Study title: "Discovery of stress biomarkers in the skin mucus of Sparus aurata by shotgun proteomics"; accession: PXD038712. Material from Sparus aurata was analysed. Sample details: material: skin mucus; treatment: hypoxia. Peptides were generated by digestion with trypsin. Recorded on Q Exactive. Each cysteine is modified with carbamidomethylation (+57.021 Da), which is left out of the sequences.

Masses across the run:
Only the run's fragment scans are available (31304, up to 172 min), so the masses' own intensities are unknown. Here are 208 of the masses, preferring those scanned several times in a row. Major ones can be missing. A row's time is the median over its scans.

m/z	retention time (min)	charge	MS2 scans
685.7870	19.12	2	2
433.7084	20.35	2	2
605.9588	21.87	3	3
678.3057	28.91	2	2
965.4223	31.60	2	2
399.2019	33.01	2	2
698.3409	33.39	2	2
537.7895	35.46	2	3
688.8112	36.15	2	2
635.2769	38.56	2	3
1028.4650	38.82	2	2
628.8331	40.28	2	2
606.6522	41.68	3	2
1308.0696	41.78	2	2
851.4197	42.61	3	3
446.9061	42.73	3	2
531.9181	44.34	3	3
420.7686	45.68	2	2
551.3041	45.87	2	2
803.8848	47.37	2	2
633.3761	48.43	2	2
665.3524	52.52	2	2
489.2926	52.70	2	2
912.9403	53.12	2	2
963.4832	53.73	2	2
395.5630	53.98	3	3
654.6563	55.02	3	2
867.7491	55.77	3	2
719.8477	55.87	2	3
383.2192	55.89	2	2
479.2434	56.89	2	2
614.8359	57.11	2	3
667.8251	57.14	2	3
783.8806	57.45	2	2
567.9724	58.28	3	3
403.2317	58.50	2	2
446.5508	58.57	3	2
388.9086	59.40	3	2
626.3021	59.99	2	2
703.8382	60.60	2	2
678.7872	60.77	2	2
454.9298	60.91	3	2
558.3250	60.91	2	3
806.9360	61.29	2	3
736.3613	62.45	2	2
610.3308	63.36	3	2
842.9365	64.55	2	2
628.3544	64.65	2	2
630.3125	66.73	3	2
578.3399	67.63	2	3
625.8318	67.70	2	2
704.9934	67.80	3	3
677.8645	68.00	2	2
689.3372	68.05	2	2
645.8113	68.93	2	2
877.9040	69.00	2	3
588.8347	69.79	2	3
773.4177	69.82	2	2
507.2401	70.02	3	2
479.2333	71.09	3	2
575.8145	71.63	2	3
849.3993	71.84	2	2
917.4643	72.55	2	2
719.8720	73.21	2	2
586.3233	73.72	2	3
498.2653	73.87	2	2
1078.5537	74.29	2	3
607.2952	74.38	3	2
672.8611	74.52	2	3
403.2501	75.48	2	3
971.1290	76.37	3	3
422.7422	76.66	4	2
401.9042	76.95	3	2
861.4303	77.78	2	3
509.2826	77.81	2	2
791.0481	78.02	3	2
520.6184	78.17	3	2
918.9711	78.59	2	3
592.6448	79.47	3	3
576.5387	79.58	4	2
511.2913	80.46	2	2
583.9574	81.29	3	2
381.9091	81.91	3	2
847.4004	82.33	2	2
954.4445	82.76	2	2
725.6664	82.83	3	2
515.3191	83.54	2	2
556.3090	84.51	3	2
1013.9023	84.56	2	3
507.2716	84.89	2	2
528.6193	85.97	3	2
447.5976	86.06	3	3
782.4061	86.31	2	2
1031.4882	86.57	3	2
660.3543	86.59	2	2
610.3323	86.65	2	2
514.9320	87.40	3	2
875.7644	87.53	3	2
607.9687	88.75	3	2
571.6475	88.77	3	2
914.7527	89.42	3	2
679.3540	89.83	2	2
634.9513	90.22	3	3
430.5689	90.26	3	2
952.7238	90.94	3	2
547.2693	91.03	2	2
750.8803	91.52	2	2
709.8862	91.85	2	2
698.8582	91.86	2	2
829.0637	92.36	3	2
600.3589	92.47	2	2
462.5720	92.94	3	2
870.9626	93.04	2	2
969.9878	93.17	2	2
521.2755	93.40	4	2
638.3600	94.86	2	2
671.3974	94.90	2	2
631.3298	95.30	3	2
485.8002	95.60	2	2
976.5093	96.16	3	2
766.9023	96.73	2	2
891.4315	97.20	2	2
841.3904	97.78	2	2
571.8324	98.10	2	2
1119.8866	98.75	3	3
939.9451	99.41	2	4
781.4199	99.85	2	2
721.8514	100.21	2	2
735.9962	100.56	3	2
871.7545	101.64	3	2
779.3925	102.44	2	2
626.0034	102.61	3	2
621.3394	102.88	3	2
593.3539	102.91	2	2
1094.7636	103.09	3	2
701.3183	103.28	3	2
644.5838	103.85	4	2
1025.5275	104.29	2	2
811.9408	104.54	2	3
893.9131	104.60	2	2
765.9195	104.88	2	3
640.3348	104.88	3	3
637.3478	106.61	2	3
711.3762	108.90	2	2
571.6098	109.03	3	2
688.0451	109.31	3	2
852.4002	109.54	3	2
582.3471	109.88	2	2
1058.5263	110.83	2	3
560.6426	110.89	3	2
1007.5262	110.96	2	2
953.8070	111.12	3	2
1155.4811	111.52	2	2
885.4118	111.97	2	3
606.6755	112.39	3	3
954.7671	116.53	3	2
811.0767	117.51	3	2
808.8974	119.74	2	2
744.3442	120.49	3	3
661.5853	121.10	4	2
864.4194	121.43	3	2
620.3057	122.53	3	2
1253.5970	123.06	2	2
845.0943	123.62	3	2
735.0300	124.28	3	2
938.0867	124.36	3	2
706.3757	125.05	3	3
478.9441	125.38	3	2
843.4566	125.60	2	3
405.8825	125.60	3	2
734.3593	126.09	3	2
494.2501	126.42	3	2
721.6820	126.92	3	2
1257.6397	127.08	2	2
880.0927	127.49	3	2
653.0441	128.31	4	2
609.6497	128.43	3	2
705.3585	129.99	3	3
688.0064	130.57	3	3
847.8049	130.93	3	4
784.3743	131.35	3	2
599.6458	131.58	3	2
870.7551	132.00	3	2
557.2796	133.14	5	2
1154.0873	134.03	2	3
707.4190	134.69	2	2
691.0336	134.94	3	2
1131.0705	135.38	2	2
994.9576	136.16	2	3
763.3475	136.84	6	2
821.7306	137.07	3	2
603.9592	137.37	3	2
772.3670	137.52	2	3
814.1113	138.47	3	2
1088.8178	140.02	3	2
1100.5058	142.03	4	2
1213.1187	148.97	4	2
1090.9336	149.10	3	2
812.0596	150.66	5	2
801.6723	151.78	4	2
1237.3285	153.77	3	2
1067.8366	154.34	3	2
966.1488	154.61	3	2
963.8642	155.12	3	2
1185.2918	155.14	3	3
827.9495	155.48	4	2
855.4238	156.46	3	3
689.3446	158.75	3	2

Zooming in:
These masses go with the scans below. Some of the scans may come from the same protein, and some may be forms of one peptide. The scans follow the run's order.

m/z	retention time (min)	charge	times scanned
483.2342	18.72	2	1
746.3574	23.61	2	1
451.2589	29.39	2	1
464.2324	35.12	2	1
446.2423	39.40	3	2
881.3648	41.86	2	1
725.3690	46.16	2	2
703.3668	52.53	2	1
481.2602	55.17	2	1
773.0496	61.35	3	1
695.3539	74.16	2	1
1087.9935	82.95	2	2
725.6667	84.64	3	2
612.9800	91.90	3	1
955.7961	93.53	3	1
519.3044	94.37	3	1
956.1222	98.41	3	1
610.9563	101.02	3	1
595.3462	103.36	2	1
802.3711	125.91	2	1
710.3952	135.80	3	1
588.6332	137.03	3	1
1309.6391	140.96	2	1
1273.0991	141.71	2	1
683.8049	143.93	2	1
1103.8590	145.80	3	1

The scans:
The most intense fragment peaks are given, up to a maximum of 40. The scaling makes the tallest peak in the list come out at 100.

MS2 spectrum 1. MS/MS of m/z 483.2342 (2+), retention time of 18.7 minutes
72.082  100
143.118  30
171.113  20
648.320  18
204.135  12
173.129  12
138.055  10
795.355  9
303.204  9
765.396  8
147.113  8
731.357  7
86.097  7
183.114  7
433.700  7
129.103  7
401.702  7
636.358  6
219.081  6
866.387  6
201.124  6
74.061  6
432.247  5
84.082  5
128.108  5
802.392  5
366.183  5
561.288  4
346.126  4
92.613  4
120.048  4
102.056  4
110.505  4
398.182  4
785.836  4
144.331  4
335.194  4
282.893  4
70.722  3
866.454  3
Peak identities: 72.08 imm(V), 84.08 imm(K-NH3), 102.06 imm(E), 129.10 y1-H2O, 143.12 a2, 147.11 y1, 171.11 b2, 204.14 y2, 219.08 int. AM[+15.9949], 303.20 y3, 346.13 int. SEE, 366.18 y7-CH4SO++, 398.18 y7++, 401.70 y8-CH4SO++, 432.25 y4, 433.70 y8++, 561.29 y5, 648.32 y6, 731.36 y7-CH4SO, 795.36 y7, 802.39 y8-CH4SO, 866.39 y8
Leading candidate: VAM[+15.9949]SEEVGK 99%
From: Pyridoxal phosphate homeostasis protein (PLPBP, A0A671TTM1)

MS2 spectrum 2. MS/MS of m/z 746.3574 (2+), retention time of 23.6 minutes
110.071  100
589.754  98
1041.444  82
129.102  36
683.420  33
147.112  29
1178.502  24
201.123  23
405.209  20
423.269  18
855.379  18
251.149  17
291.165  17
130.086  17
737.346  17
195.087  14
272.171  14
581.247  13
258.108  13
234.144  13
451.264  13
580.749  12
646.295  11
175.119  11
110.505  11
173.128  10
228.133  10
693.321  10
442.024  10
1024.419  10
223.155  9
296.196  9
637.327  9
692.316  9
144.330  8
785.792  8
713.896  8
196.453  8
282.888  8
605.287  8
Peak identities: 110.07 imm(H), 129.10 y1-H2O, 130.09 y1-NH3, 147.11 y1, 173.13 a2, 195.09 int. HG, 201.12 b2, 223.16 int. IH-CO, 234.14 y2, 251.15 int. IH, 291.17 y3, 296.20 b3-H2O, 405.21 y4, 423.27 a4, 451.26 b4, 580.75 y11-H2O++, 581.25 y11-NH3++, 589.75 y11++, 605.29 y6, 637.33 b6, 646.30 y12++, 692.32 y7, 737.35 prec-H2O++, 855.38 y8, 1024.42 y10-NH3, 1041.44 y10, 1178.50 y11
Leading candidate: VTIHGEYSAENGSK 99%
From: Calpain-1 catalytic subunit-like (LOC115565931, A0A671WT99)

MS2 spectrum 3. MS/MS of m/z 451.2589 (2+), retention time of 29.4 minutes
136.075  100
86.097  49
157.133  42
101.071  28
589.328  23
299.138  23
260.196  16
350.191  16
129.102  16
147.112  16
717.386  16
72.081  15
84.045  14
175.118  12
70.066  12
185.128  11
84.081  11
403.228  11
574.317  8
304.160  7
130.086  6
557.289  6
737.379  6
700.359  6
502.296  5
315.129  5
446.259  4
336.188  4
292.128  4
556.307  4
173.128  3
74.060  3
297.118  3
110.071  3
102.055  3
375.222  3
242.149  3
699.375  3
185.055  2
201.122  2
Peak identities: 72.08 imm(V), 84.05 imm(E-H2O), 86.10 imm(L/I), 101.07 imm(Q), 102.06 imm(E), 157.13 a2, 175.12 y1, 185.13 b2, 242.15 int. LQ, 304.16 y2, 350.19 y6-H2O++, 403.23 y3, 502.30 y4, 589.33 y5, 699.38 y6-H2O, 700.36 y6-NH3, 717.39 y6
Leading candidate: ALQSVVER 99%
From: Pyridoxal phosphate homeostasis protein (PLPBP, A0A671TTM1)
Probable co-eluting peptide: YYQADLK (2+, m/z 450.73): 147.11 y1, 260.20 y2, 375.22 y3, 446.26 y4, 574.32 y5, 737.38 y6

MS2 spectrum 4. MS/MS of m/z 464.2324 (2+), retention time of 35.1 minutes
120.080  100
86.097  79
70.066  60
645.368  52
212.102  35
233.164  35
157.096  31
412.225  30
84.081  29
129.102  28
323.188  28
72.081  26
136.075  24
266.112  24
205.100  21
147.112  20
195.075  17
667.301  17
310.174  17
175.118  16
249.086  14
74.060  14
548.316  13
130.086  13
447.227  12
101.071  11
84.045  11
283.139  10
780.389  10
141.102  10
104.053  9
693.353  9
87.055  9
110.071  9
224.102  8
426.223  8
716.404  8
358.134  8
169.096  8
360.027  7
Peak identities: 84.05 imm(Q-NH3), 84.08 imm(K-NH3), 86.10 imm(L/I), 87.06 imm(N), 101.07 imm(Q), 120.08 imm(F), 129.10 y1-H2O, 130.09 y1-NH3, 136.08 imm(Y), 147.11 y1, 233.16 a2, 310.17 y2, 358.13 int. NQD, 667.30 y5, 780.39 y6
Leading candidate: FLNQDYK 99%
From: Calpain-1 catalytic subunit-like (LOC115565931, A0A671WT99)

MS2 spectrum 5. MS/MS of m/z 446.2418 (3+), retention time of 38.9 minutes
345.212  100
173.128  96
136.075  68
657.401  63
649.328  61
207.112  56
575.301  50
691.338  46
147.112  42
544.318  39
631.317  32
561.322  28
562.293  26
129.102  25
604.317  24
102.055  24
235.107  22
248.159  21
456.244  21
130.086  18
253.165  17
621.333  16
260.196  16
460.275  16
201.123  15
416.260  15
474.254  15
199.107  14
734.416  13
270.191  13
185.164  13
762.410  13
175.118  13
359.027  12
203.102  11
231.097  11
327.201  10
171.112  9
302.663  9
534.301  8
Peak identities: 102.06 imm(E), 129.10 y1-H2O, 130.09 y1-NH3, 136.08 imm(Y), 147.11 y1, 171.11 int. PT-CO, 173.13 int. SL-CO, 199.11 int. PT, 201.12 int. SL, 203.10 int. TE-CO, 231.10 int. TE, 248.16 y2, 253.17 b2-NH3, 270.19 b2, 327.20 y3-H2O, 345.21 y3, 456.24 y4-H2O, 474.25 y4, 534.30 a4, 562.29 b4, 575.30 y5, 621.33 a5, 631.32 b5-H2O, 649.33 b5, 734.42 a6, 762.41 b6
Leading candidate: IRYESLTEPTK 99%
From: Heat shock protein 90, alpha (cytosolic), class B member 1 (HSP90AB1, A0A671UEE4)

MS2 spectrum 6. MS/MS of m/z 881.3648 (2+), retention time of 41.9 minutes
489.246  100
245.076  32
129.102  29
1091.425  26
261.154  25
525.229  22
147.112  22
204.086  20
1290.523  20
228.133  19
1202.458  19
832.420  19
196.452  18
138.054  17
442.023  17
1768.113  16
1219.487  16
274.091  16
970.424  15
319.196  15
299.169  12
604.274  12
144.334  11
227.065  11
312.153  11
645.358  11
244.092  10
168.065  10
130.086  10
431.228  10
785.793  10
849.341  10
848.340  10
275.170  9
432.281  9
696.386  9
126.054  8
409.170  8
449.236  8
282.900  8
Peak identities: 129.10 y1-H2O, 130.09 y1-NH3, 147.11 y1, 227.07 b2-H2O, 228.13 int. LN, 244.09 int. QD, 245.08 b2, 261.15 y2, 299.17 int. LNA, 489.25 y4, 525.23 b5-H2O, 604.27 y5, 848.34 y7, 849.34 y7 M+1, 1091.43 y9, 1202.46 y10-NH3, 1219.49 y10, 1290.52 y11
Leading candidate: EDLNAQDQDEDPMNK 99%
From: Eukaryotic translation initiation factor 3 subunit G (EIF3G, A0A671WZM3)

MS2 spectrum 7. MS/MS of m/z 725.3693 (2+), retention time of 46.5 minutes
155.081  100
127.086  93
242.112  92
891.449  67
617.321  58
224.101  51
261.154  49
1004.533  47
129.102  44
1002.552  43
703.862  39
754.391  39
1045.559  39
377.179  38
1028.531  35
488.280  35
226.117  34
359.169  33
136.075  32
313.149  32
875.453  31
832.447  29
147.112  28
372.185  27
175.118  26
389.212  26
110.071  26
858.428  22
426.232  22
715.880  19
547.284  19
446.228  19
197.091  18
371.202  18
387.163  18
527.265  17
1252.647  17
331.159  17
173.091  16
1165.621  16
Peak identities: 127.09 a2, 129.10 y1-H2O, 136.08 imm(Y), 147.11 y1, 155.08 b2, 224.10 b3-H2O, 242.11 b3, 387.16 b4-H2O, 858.43 y7-NH3, 875.45 y7, 1028.53 y9-NH3, 1045.56 y9
Leading candidate: GPSYGLSREVQEK 90%
From: Transgelin (TAGLN3, A0A671TVC9)

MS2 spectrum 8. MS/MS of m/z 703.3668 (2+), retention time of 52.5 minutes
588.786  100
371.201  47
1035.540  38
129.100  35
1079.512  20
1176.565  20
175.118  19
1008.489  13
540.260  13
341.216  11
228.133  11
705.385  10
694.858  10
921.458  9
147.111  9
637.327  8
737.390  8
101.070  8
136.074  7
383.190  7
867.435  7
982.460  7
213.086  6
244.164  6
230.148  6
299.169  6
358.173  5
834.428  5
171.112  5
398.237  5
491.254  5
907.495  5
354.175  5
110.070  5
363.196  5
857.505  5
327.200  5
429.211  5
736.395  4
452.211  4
Peak identities: 136.07 imm(Y), 175.12 y1, 213.09 int. PD, 230.15 b2, 327.20 b3, 540.26 y9++, 588.79 y10++, 637.33 y5, 736.40 y6, 867.44 y7, 982.46 y8, 1079.51 y9, 1176.57 y10
Leading candidate: TKPPDMVVEAYR 90%
From: Pyridoxal phosphate homeostasis protein (PLPBP, A0A671TTM1)
Probable co-eluting peptide: VAGVAVVAPNANPPK (2+, m/z 702.40): 147.11 y1, 171.11 b2, 228.13 b3, 244.16 y2, 341.22 y3, 398.24 b5, 737.39 y7, 907.50 y9

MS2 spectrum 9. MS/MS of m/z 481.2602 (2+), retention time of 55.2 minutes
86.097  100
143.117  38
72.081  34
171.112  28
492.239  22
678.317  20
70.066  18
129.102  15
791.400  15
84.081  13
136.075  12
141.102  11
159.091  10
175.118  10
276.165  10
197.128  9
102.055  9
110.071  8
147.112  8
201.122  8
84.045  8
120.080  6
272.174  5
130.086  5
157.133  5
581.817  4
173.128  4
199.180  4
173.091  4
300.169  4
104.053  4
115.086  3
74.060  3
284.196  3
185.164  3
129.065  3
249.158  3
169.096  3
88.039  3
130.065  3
Peak identities: 72.08 imm(V), 74.06 imm(T), 84.05 imm(E-H2O), 86.10 imm(L/I), 102.06 imm(E), 143.12 a2, 159.09 imm(W), 171.11 b2, 175.12 y1, 272.17 int. LW-CO, 276.17 y2, 284.20 b3, 300.17 int. LW, 492.24 y4, 678.32 y5, 791.40 y6
Leading candidate: AVLWSETR 99%
From: Uncharacterized LOC115578787 (LOC115578787, A0A671VS94)

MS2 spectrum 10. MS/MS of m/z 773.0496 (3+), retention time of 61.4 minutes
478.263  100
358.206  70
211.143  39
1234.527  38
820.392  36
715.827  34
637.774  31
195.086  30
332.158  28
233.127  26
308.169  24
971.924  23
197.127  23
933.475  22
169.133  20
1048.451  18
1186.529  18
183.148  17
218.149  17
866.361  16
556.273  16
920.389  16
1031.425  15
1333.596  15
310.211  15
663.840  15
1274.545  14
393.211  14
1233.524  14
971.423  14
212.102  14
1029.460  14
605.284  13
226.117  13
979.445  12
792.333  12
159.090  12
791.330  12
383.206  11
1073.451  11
Peak identities: 820.39 y7, 933.48 y8
Leading candidate: KPVEQESEQDTLICQQLGSK 60%
From: ubiquitinyl hydrolase 1 (USP19, A0A671VAZ6), if the peptide is right
Probable co-eluting peptide: IPVWQQACSDPNK (2+, m/z 771.87): 211.14 b2, 310.21 b3, 358.21 y3, 791.33 y7, 1233.52 y10

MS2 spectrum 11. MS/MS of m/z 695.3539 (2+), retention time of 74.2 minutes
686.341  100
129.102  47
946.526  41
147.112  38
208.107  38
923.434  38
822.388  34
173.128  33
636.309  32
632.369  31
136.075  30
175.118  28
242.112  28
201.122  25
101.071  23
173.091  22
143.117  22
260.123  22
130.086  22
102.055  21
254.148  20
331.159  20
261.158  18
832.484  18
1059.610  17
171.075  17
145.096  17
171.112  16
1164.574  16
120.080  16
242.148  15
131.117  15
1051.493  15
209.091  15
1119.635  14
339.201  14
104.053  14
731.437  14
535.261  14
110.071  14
Peak identities: 101.07 a1, 104.05 imm(M), 175.12 y1, 208.11 b2-H2O, 209.09 b2-NH3, 331.16 int. TTQ, 339.20 b3, 535.26 y4, 636.31 y5, 686.34 prec-H2O++, 822.39 y6, 923.43 y7, 1051.49 y8, 1164.57 y9
Leading candidate: QPLQTWTTQMR 99%
From: Uncharacterized LOC115578787 (LOC115578787, A0A671VS94)

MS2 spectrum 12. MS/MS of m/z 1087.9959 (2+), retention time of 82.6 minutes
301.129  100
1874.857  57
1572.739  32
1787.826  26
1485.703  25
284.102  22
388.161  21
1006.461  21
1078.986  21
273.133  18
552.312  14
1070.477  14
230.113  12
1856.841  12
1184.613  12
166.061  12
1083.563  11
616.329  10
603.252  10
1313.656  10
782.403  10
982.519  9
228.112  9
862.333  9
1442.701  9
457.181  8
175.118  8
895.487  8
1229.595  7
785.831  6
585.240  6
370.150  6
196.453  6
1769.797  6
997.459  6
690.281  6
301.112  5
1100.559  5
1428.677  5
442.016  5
Peak identities: 175.12 y1, 273.13 a2, 301.13 b2, 370.15 b3-H2O, 388.16 b3, 457.18 b4-H2O, 552.31 y4, 585.24 b5-H2O, 603.25 b5, 690.28 b6, 782.40 y6, 862.33 b8, 895.49 y7, 982.52 y8, 997.46 y18-H2O++, 1006.46 y18++, 1078.99 prec-H2O++, 1083.56 y9, 1184.61 y10, 1313.66 y11, 1428.68 y12, 1485.70 y13, 1572.74 y14, 1787.83 y16, 1856.84 y17-H2O, 1874.86 y17
Leading candidate: YHSSQSGDETTSLTEYLTR 99%
From: Heat shock protein 90, alpha (cytosolic), class B member 1 (HSP90AB1, A0A671UEE4)

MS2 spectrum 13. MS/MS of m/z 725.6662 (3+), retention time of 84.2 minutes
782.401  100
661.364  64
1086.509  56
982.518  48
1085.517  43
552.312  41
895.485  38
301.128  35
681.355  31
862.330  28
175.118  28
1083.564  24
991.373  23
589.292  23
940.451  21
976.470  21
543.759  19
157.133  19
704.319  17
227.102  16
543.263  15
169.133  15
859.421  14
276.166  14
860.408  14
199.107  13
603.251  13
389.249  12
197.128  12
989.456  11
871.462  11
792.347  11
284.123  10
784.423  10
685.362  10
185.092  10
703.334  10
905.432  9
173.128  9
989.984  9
The same neutral mass as scan 12, in a different charge state, but 2 min later. The peaks in common include scan 12's b5, b8, y1, y4, y6, y7, y8 and y9.
Peak identities: 175.12 y1, 276.17 y2, 301.13 b2, 389.25 y3, 552.31 y4, 603.25 b5, 681.36 y5, 782.40 y6, 862.33 b8, 895.49 y7, 982.52 y8, 991.37 b9, 1083.56 y9
Leading candidate: YHSSQSGDETTSLTEYLTR 99%
From: Heat shock protein 90, alpha (cytosolic), class B member 1 (HSP90AB1, A0A671UEE4)

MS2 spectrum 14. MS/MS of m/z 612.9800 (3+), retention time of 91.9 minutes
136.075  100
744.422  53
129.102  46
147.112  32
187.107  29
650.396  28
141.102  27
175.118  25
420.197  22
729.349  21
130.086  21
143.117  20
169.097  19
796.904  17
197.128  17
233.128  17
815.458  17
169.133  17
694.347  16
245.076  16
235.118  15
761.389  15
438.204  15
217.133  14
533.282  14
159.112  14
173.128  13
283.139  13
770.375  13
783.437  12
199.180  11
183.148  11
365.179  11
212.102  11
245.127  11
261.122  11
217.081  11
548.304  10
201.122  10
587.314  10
Peak identities: 129.10 y1-H2O, 130.09 y1-NH3, 147.11 y1, 217.13 a2, 245.13 b2, 548.30 y5, 744.42 y7, 761.39 y14++, 796.90 y15++, 815.46 y8
Leading candidate: FPASFFSTHAPVAQTTK 90%
From: Calpain-1 catalytic subunit-like (LOC115565931, A0A671WT99)

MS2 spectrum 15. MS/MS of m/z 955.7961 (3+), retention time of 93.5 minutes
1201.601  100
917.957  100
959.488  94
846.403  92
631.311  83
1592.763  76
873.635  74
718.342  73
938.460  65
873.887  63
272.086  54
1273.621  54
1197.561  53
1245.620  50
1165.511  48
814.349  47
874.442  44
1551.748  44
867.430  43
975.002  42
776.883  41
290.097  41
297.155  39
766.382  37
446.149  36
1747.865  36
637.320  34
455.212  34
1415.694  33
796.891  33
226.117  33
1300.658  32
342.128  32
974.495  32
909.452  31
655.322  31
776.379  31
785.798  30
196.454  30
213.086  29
Peak identities: 213.09 int. PD, 272.09 b3-H2O, 290.10 b3, 342.13 int. PDE, 446.15 b5-H2O, 455.21 int. PDEL, 631.31 y6, 655.32 int. PDELLS, 718.34 y7, 776.38 y15++, 776.88 y15++ M+1, 846.40 y8, 874.44 y17++, 909.45 y18-NH3++, 917.96 y18++, 959.49 y9, 974.50 y19++, 975.00 y19++ M+1, 1201.60 y23++, 1300.66 y13, 1551.75 y15, 1747.87 y17
Leading candidate: SSDSSPDELLSPVHNGNGILQSPNTGSR 90%
From: Uncharacterized LOC115578787 (LOC115578787, A0A671VS94)

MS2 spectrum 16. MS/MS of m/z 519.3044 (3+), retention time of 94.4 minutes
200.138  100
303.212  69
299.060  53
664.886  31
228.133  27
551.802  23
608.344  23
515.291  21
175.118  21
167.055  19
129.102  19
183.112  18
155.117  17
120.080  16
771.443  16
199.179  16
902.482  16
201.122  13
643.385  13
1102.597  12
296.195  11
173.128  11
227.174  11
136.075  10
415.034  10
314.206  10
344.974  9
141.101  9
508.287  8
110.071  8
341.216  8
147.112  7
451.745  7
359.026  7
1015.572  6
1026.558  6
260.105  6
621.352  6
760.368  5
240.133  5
Peak identities: 173.13 int. LS-CO, 175.12 y1, 183.11 int. LS-H2O, 199.18 int. IL-CO, 200.14 a2, 201.12 int. LS, 227.17 int. IL, 228.13 b2, 260.11 int. MQ, 296.20 int. LLS-H2O, 303.21 y2, 314.21 int. LLS, 341.22 b3, 451.75 y7++, 508.29 y8++, 515.29 y4, 551.80 y9++, 608.34 y10++, 643.39 y5, 664.89 y11++, 771.44 y6, 902.48 y7, 1015.57 y8, 1102.60 y9
Leading candidate: NILLSLMQKPDKR 99%
From: Calpain-1 catalytic subunit-like (LOC115565931, A0A671WT99)

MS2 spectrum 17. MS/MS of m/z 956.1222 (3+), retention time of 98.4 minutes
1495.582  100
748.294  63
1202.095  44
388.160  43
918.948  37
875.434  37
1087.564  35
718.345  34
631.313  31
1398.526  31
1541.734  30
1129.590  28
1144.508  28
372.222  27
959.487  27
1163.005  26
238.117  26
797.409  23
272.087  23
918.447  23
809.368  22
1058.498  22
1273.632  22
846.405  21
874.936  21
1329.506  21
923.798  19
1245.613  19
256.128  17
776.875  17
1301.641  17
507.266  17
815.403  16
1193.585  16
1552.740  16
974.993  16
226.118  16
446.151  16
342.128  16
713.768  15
Against scan 15, the neutral mass is about 0.98 Da heavier. Shared peaks include scan 15's y6, y7, y8 and y9. Moved by the same mass, divided by the ion's charge: that scan's y13 to 1301.64, y15 to 1552.74, y15++ to 776.88, y17++ to 874.94, y18++ to 918.45.
Peak identities: 272.09 b3-H2O, 342.13 int. PDE, 446.15 b5-H2O, 631.31 y6, 718.35 y7, 776.88 y15++, 846.41 y8, 874.94 y17++, 875.43 y17++ M+1, 918.45 y18++, 918.95 y18++ M+1, 959.49 y9, 974.99 y19++, 1129.59 y11, 1193.59 y23-NH3++, 1202.10 y23++, 1245.61 y24++, 1301.64 y13, 1552.74 y15
Leading candidate: SSDSSPDELLSPVHNGN[+0.9840]GILQSPNTGSR 85%
From: Uncharacterized LOC115578787 (LOC115578787, A0A671VS94)

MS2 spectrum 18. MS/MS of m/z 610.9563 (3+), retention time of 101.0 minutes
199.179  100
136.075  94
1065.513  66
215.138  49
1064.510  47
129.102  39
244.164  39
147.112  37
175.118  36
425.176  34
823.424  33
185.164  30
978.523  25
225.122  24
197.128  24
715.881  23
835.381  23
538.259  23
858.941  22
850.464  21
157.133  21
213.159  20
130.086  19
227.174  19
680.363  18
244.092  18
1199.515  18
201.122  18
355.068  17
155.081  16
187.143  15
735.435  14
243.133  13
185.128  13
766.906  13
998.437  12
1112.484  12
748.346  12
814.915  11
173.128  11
Peak identities: 136.08 imm(Y), 175.12 y1, 199.18 a2, 227.17 b2, 748.35 y5, 835.38 y6, 998.44 y7, 1112.48 y8, 1199.52 y9
Leading candidate: LIGSNFSNYSSWHYR 99%
From: Geranylgeranyl transferase type-2 subunit alpha (RABGGTA, A0A671TXI9)

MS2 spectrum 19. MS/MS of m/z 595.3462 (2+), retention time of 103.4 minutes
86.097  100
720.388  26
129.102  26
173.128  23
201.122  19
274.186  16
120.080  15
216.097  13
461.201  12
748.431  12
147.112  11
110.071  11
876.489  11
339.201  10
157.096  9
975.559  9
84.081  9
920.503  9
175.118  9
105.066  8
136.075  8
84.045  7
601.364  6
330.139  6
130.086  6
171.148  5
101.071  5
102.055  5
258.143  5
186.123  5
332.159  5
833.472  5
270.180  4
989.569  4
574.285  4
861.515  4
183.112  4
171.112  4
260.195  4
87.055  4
Peak identities: 84.05 imm(E-H2O), 84.08 imm(K-NH3), 86.10 imm(L/I), 102.06 imm(E), 129.10 a2, 130.09 y1-NH3, 136.08 imm(Y), 147.11 y1, 157.10 b2, 173.13 int. IS-CO, 183.11 int. IS-H2O, 201.12 int. IS, 260.20 y2, 270.18 b3, 332.16 int. PYA, 339.20 b4-H2O, 461.20 int. PYAE, 574.29 int. PYAEI, 720.39 y6, 833.47 y7, 920.50 y8
Leading candidate: GVISLPYAEIK 99%
From: Si:dkey-267n13.1 (zgc:110239, A0A671UJQ7)

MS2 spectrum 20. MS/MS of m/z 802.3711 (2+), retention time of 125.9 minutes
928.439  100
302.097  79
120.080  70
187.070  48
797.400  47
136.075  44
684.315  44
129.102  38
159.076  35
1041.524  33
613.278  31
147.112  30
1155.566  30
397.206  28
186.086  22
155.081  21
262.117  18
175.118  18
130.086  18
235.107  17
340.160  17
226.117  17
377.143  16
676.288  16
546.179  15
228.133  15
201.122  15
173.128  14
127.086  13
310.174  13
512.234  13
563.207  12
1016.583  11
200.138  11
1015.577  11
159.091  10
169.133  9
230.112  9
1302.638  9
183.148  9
Peak identities: 120.08 imm(F), 129.10 y1-H2O, 130.09 y1-NH3, 136.08 imm(Y), 147.11 y1, 159.08 a2, 187.07 b2, 200.14 int. NI-CO, 228.13 int. NI, 262.12 int. FN, 302.10 b3, 310.17 y2, 377.14 int. DFN, 397.21 y3, 512.23 y4, 546.18 b5-NH3, 563.21 b5, 613.28 y5, 676.29 b6, 684.32 y6, 797.40 y7, 928.44 y8, 1041.52 y9, 1155.57 y10, 1302.64 y11
Leading candidate: DADFNIMLATDSYK 99%
From: Nicotinamide phosphoribosyltransferase (NAMPT, A0A671Z1X5)

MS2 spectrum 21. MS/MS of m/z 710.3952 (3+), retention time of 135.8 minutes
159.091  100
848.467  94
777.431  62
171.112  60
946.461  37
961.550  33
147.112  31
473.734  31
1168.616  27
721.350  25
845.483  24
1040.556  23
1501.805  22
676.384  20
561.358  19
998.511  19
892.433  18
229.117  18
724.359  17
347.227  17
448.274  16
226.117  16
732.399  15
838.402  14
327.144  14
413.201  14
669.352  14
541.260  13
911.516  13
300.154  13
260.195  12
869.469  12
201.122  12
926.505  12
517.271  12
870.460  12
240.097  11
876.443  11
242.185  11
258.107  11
Peak identities: 147.11 y1, 171.11 b2, 201.12 int. SL, 229.12 int. VE, 240.10 int. EQ-H2O, 242.19 y2-H2O, 258.11 int. EQ, 260.20 y2, 300.15 b3, 347.23 y3, 413.20 int. PSVE, 448.27 y4, 541.26 int. PSVEQ, 561.36 y5, 676.38 y6, 777.43 y7, 848.47 y8, 911.52 b9, 961.55 y9, 1040.56 b10, 1168.62 b11, 1501.81 y14
Leading candidate: AVESLKPSVEQLATDLTSIK 99%
From: ArfGAP with SH3 domain, ankyrin repeat and PH domain 2b (asap2b, A0A671VZ50)

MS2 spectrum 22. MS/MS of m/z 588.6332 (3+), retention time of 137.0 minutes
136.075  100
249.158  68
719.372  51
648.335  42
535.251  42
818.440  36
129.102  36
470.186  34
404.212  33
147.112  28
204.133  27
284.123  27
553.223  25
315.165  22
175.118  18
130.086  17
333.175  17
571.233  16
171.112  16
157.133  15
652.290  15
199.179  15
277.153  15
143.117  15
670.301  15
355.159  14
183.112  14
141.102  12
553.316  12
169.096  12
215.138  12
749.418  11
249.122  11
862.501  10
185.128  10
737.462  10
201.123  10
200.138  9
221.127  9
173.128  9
Peak identities: 129.10 y1-H2O, 130.09 y1-NH3, 136.08 imm(Y), 141.10 int. PA-CO, 143.12 int. VA-CO, 147.11 y1, 157.13 int. AI-CO, 169.10 int. PA, 171.11 int. VA, 173.13 int. TV-CO, 183.11 int. TV-H2O, 185.13 int. AI, 201.12 int. TV, 204.13 y2, 249.16 a2, 277.15 b2, 284.12 int. PAD, 315.17 y3-H2O, 333.18 y3, 355.16 int. PADA, 404.21 y4, 470.19 int. PADAD, 535.25 y5, 571.23 int. PADADT, 648.34 y6, 719.37 y7, 818.44 y8
Leading candidate: LYPADADTVVAIMAEGK 99%
From: Malignant T-cell-amplified sequence (MCTS2, A0A671WDS0)

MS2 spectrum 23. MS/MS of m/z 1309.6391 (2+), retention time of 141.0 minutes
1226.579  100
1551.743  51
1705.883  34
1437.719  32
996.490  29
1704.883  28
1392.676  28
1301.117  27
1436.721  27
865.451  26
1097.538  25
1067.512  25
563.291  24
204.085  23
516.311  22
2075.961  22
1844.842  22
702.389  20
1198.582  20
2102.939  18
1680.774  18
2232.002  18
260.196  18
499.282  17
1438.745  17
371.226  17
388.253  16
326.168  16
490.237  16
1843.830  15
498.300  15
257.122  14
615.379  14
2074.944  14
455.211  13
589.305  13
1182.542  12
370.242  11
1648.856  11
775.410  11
Peak identities: 257.12 int. QQ, 260.20 y2, 326.17 int. PID, 370.24 y3-H2O, 371.23 y3-NH3, 388.25 y3, 455.21 int. EPID, 490.24 b4, 498.30 y4-H2O, 499.28 y4-NH3, 516.31 y4, 589.31 b5, 615.38 y5, 702.39 b6, 775.41 y6, 865.45 b7, 996.49 b8, 1067.51 y8, 1097.54 b9, 1182.54 y9, 1198.58 a10, 1226.58 b10, 1301.12 prec-NH3++, 1392.68 y11, 1436.72 b12, 1437.72 b12 M+1, 1551.74 b13, 1680.77 b14, 1843.83 b15, 1844.84 b15 M+1, 2074.94 a17, 2075.96 a17 M+1, 2102.94 b17
Leading candidate: RGFEVLYMTEPIDEYCVQQLK 99%
From: Heat shock protein 90, alpha (cytosolic), class B member 1 (HSP90AB1, A0A671UEE4)

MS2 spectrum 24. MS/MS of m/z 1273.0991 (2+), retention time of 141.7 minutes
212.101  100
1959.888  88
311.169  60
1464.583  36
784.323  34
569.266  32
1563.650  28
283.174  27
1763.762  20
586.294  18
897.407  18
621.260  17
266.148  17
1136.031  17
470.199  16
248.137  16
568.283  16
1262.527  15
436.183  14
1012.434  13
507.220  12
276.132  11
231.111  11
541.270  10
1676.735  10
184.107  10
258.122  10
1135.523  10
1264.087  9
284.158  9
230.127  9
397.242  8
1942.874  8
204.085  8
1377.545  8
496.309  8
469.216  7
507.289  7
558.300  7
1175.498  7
Peak identities: 184.11 int. PN-CO, 212.10 int. PN, 248.14 a2, 258.12 b2-H2O, 266.15 int. PVS-H2O, 276.13 b2, 284.16 int. PVS, 311.17 int. PNV, 397.24 int. PVSI, 436.18 y3, 469.22 b4-H2O, 470.20 b4-NH3, 496.31 int. PVSIV, 507.22 y4, 507.29 int. PNVPV, 558.30 a5, 568.28 b5-H2O, 569.27 b5-NH3, 586.29 b5, 621.26 y5, 784.32 y6, 897.41 y7, 1012.43 y8, 1135.52 y20++, 1136.03 y20++ M+1, 1175.50 y9, 1262.53 y10, 1264.09 prec-H2O++, 1377.55 y11, 1464.58 y12, 1563.65 y13, 1676.74 y14, 1763.76 y15, 1942.87 y17-NH3, 1959.89 y17
Leading candidate: QFPNVPVSIVSDSYDIYNACEK 99%
From: Nicotinamide phosphoribosyltransferase (NAMPT, A0A671Z1X5)

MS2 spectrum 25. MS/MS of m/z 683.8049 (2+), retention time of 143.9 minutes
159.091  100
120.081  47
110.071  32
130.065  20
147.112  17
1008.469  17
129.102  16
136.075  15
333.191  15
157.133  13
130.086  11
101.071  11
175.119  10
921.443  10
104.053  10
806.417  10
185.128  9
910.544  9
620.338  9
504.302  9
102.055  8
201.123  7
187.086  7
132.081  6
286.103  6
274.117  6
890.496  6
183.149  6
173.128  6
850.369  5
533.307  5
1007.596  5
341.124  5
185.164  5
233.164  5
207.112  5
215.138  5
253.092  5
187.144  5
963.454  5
Peak identities: 129.10 y1-H2O, 130.09 y1-NH3, 147.11 y1, 159.09 imm(W), 333.19 y2, 341.12 b3-H2O, 533.31 y4, 620.34 y5, 806.42 y6, 921.44 y7, 1008.47 y8
Leading candidate: GDWSDWSSLWK 99%
From: Calpain-1 catalytic subunit-like (LOC115565931, A0A671WT99)

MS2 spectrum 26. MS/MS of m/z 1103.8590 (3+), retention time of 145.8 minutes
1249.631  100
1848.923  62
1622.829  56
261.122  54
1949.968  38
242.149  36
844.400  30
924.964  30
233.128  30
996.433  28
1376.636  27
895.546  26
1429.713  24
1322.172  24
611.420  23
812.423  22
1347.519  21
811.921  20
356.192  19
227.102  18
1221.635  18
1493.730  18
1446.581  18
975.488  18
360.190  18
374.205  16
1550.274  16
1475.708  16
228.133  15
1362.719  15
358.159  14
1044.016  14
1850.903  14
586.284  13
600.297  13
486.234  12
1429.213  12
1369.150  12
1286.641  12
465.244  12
Peak identities: 996.43 b9, 1376.64 y12, 1475.71 y13
Leading candidate: KFGNSEFDAPGPNVATTTVSDDVFMTFISSK 60%
From: Eukaryotic translation initiation factor 3 subunit G (EIF3G, A0A671WZM3), if the peptide is right
Probable co-eluting peptide: YPVPEPYLPLNFINSTGMR (2+, m/z 1104.57): 261.12 b2, 360.19 b3, 586.28 b5, 1249.63 y11, 1362.72 y12, 1622.83 y14, 1848.92 y16

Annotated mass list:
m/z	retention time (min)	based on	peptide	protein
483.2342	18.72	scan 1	VAM[+15.9949]SEEVGK	PLPBP
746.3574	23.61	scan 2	VTIHGEYSAENGSK	Calpain-1 catalytic subunit-like (A0A671WT99)
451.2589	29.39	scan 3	ALQSVVER	PLPBP
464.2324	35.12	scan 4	FLNQDYK	Calpain-1 catalytic subunit-like (A0A671WT99)
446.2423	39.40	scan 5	IRYESLTEPTK	HSP90AB1
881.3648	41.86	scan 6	EDLNAQDQDEDPMNK	EIF3G
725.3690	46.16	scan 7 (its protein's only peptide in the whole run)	GPSYGLSREVQEK	TAGLN3 (rests on one peptide)
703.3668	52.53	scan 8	TKPPDMVVEAYR	PLPBP
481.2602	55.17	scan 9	AVLWSETR	Uncharacterized LOC115578787 (A0A671VS94)
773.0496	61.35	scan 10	KPVEQESEQDTLICQQLGSK (uncertain)	USP19, if the peptide is right
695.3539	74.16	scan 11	QPLQTWTTQMR	Uncharacterized LOC115578787 (A0A671VS94)
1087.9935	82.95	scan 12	YHSSQSGDETTSLTEYLTR	HSP90AB1
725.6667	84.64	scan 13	YHSSQSGDETTSLTEYLTR	HSP90AB1
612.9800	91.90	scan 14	FPASFFSTHAPVAQTTK	Calpain-1 catalytic subunit-like (A0A671WT99)
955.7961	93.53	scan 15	SSDSSPDELLSPVHNGNGILQSPNTGSR	Uncharacterized LOC115578787 (A0A671VS94)
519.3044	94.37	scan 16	NILLSLMQKPDKR	Calpain-1 catalytic subunit-like (A0A671WT99)
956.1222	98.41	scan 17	SSDSSPDELLSPVHNGN[+0.9840]GILQSPNTGSR	Uncharacterized LOC115578787 (A0A671VS94)
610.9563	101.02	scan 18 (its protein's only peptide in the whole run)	LIGSNFSNYSSWHYR	RABGGTA (rests on one peptide)
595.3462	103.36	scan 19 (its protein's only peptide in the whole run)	GVISLPYAEIK	Si:dkey-267n13.1 (A0A671UJQ7) (rests on one peptide)
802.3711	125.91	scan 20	DADFNIMLATDSYK	NAMPT
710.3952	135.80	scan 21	AVESLKPSVEQLATDLTSIK	asap2b
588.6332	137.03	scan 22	LYPADADTVVAIMAEGK	MCTS2
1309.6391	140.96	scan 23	RGFEVLYMTEPIDEYCVQQLK	HSP90AB1
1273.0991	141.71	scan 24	QFPNVPVSIVSDSYDIYNACEK	NAMPT
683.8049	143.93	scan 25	GDWSDWSSLWK	Calpain-1 catalytic subunit-like (A0A671WT99)
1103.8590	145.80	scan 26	KFGNSEFDAPGPNVATTTVSDDVFMTFISSK (uncertain)	EIF3G, if the peptide is right

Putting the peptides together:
- Scans 1, 3 and 8: 3 peptides of Pyridoxal phosphate homeostasis protein (PLPBP, A0A671TTM1). These scans cover residues 4-20 and 45-56 of its 294 residues.
- Scans 2, 4, 14, 16 and 25: 5 peptides of Calpain-1 catalytic subunit-like (LOC115565931, A0A671WT99). These scans cover residues 29-35, 294-304, 388-414 and 442-458 of its 694 residues.
- Scans 5, 12, 13 and 23: 3 peptides of Heat shock protein 90, alpha (cytosolic), class B member 1 (HSP90AB1, A0A671UEE4). These scans cover residues 106-116, 514-532 and 563-583 of its 782 residues.
- Scans 9, 11, 15 and 17: 3 peptides of Uncharacterized LOC115578787 (LOC115578787, A0A671VS94). These scans cover residues 1532-1559 and 2423-2441 of its 2486 residues.
- Scans 20 and 24: 2 peptides of Nicotinamide phosphoribosyltransferase (NAMPT, A0A671Z1X5). These scans cover residues 5-18 and 267-288 of its 486 residues.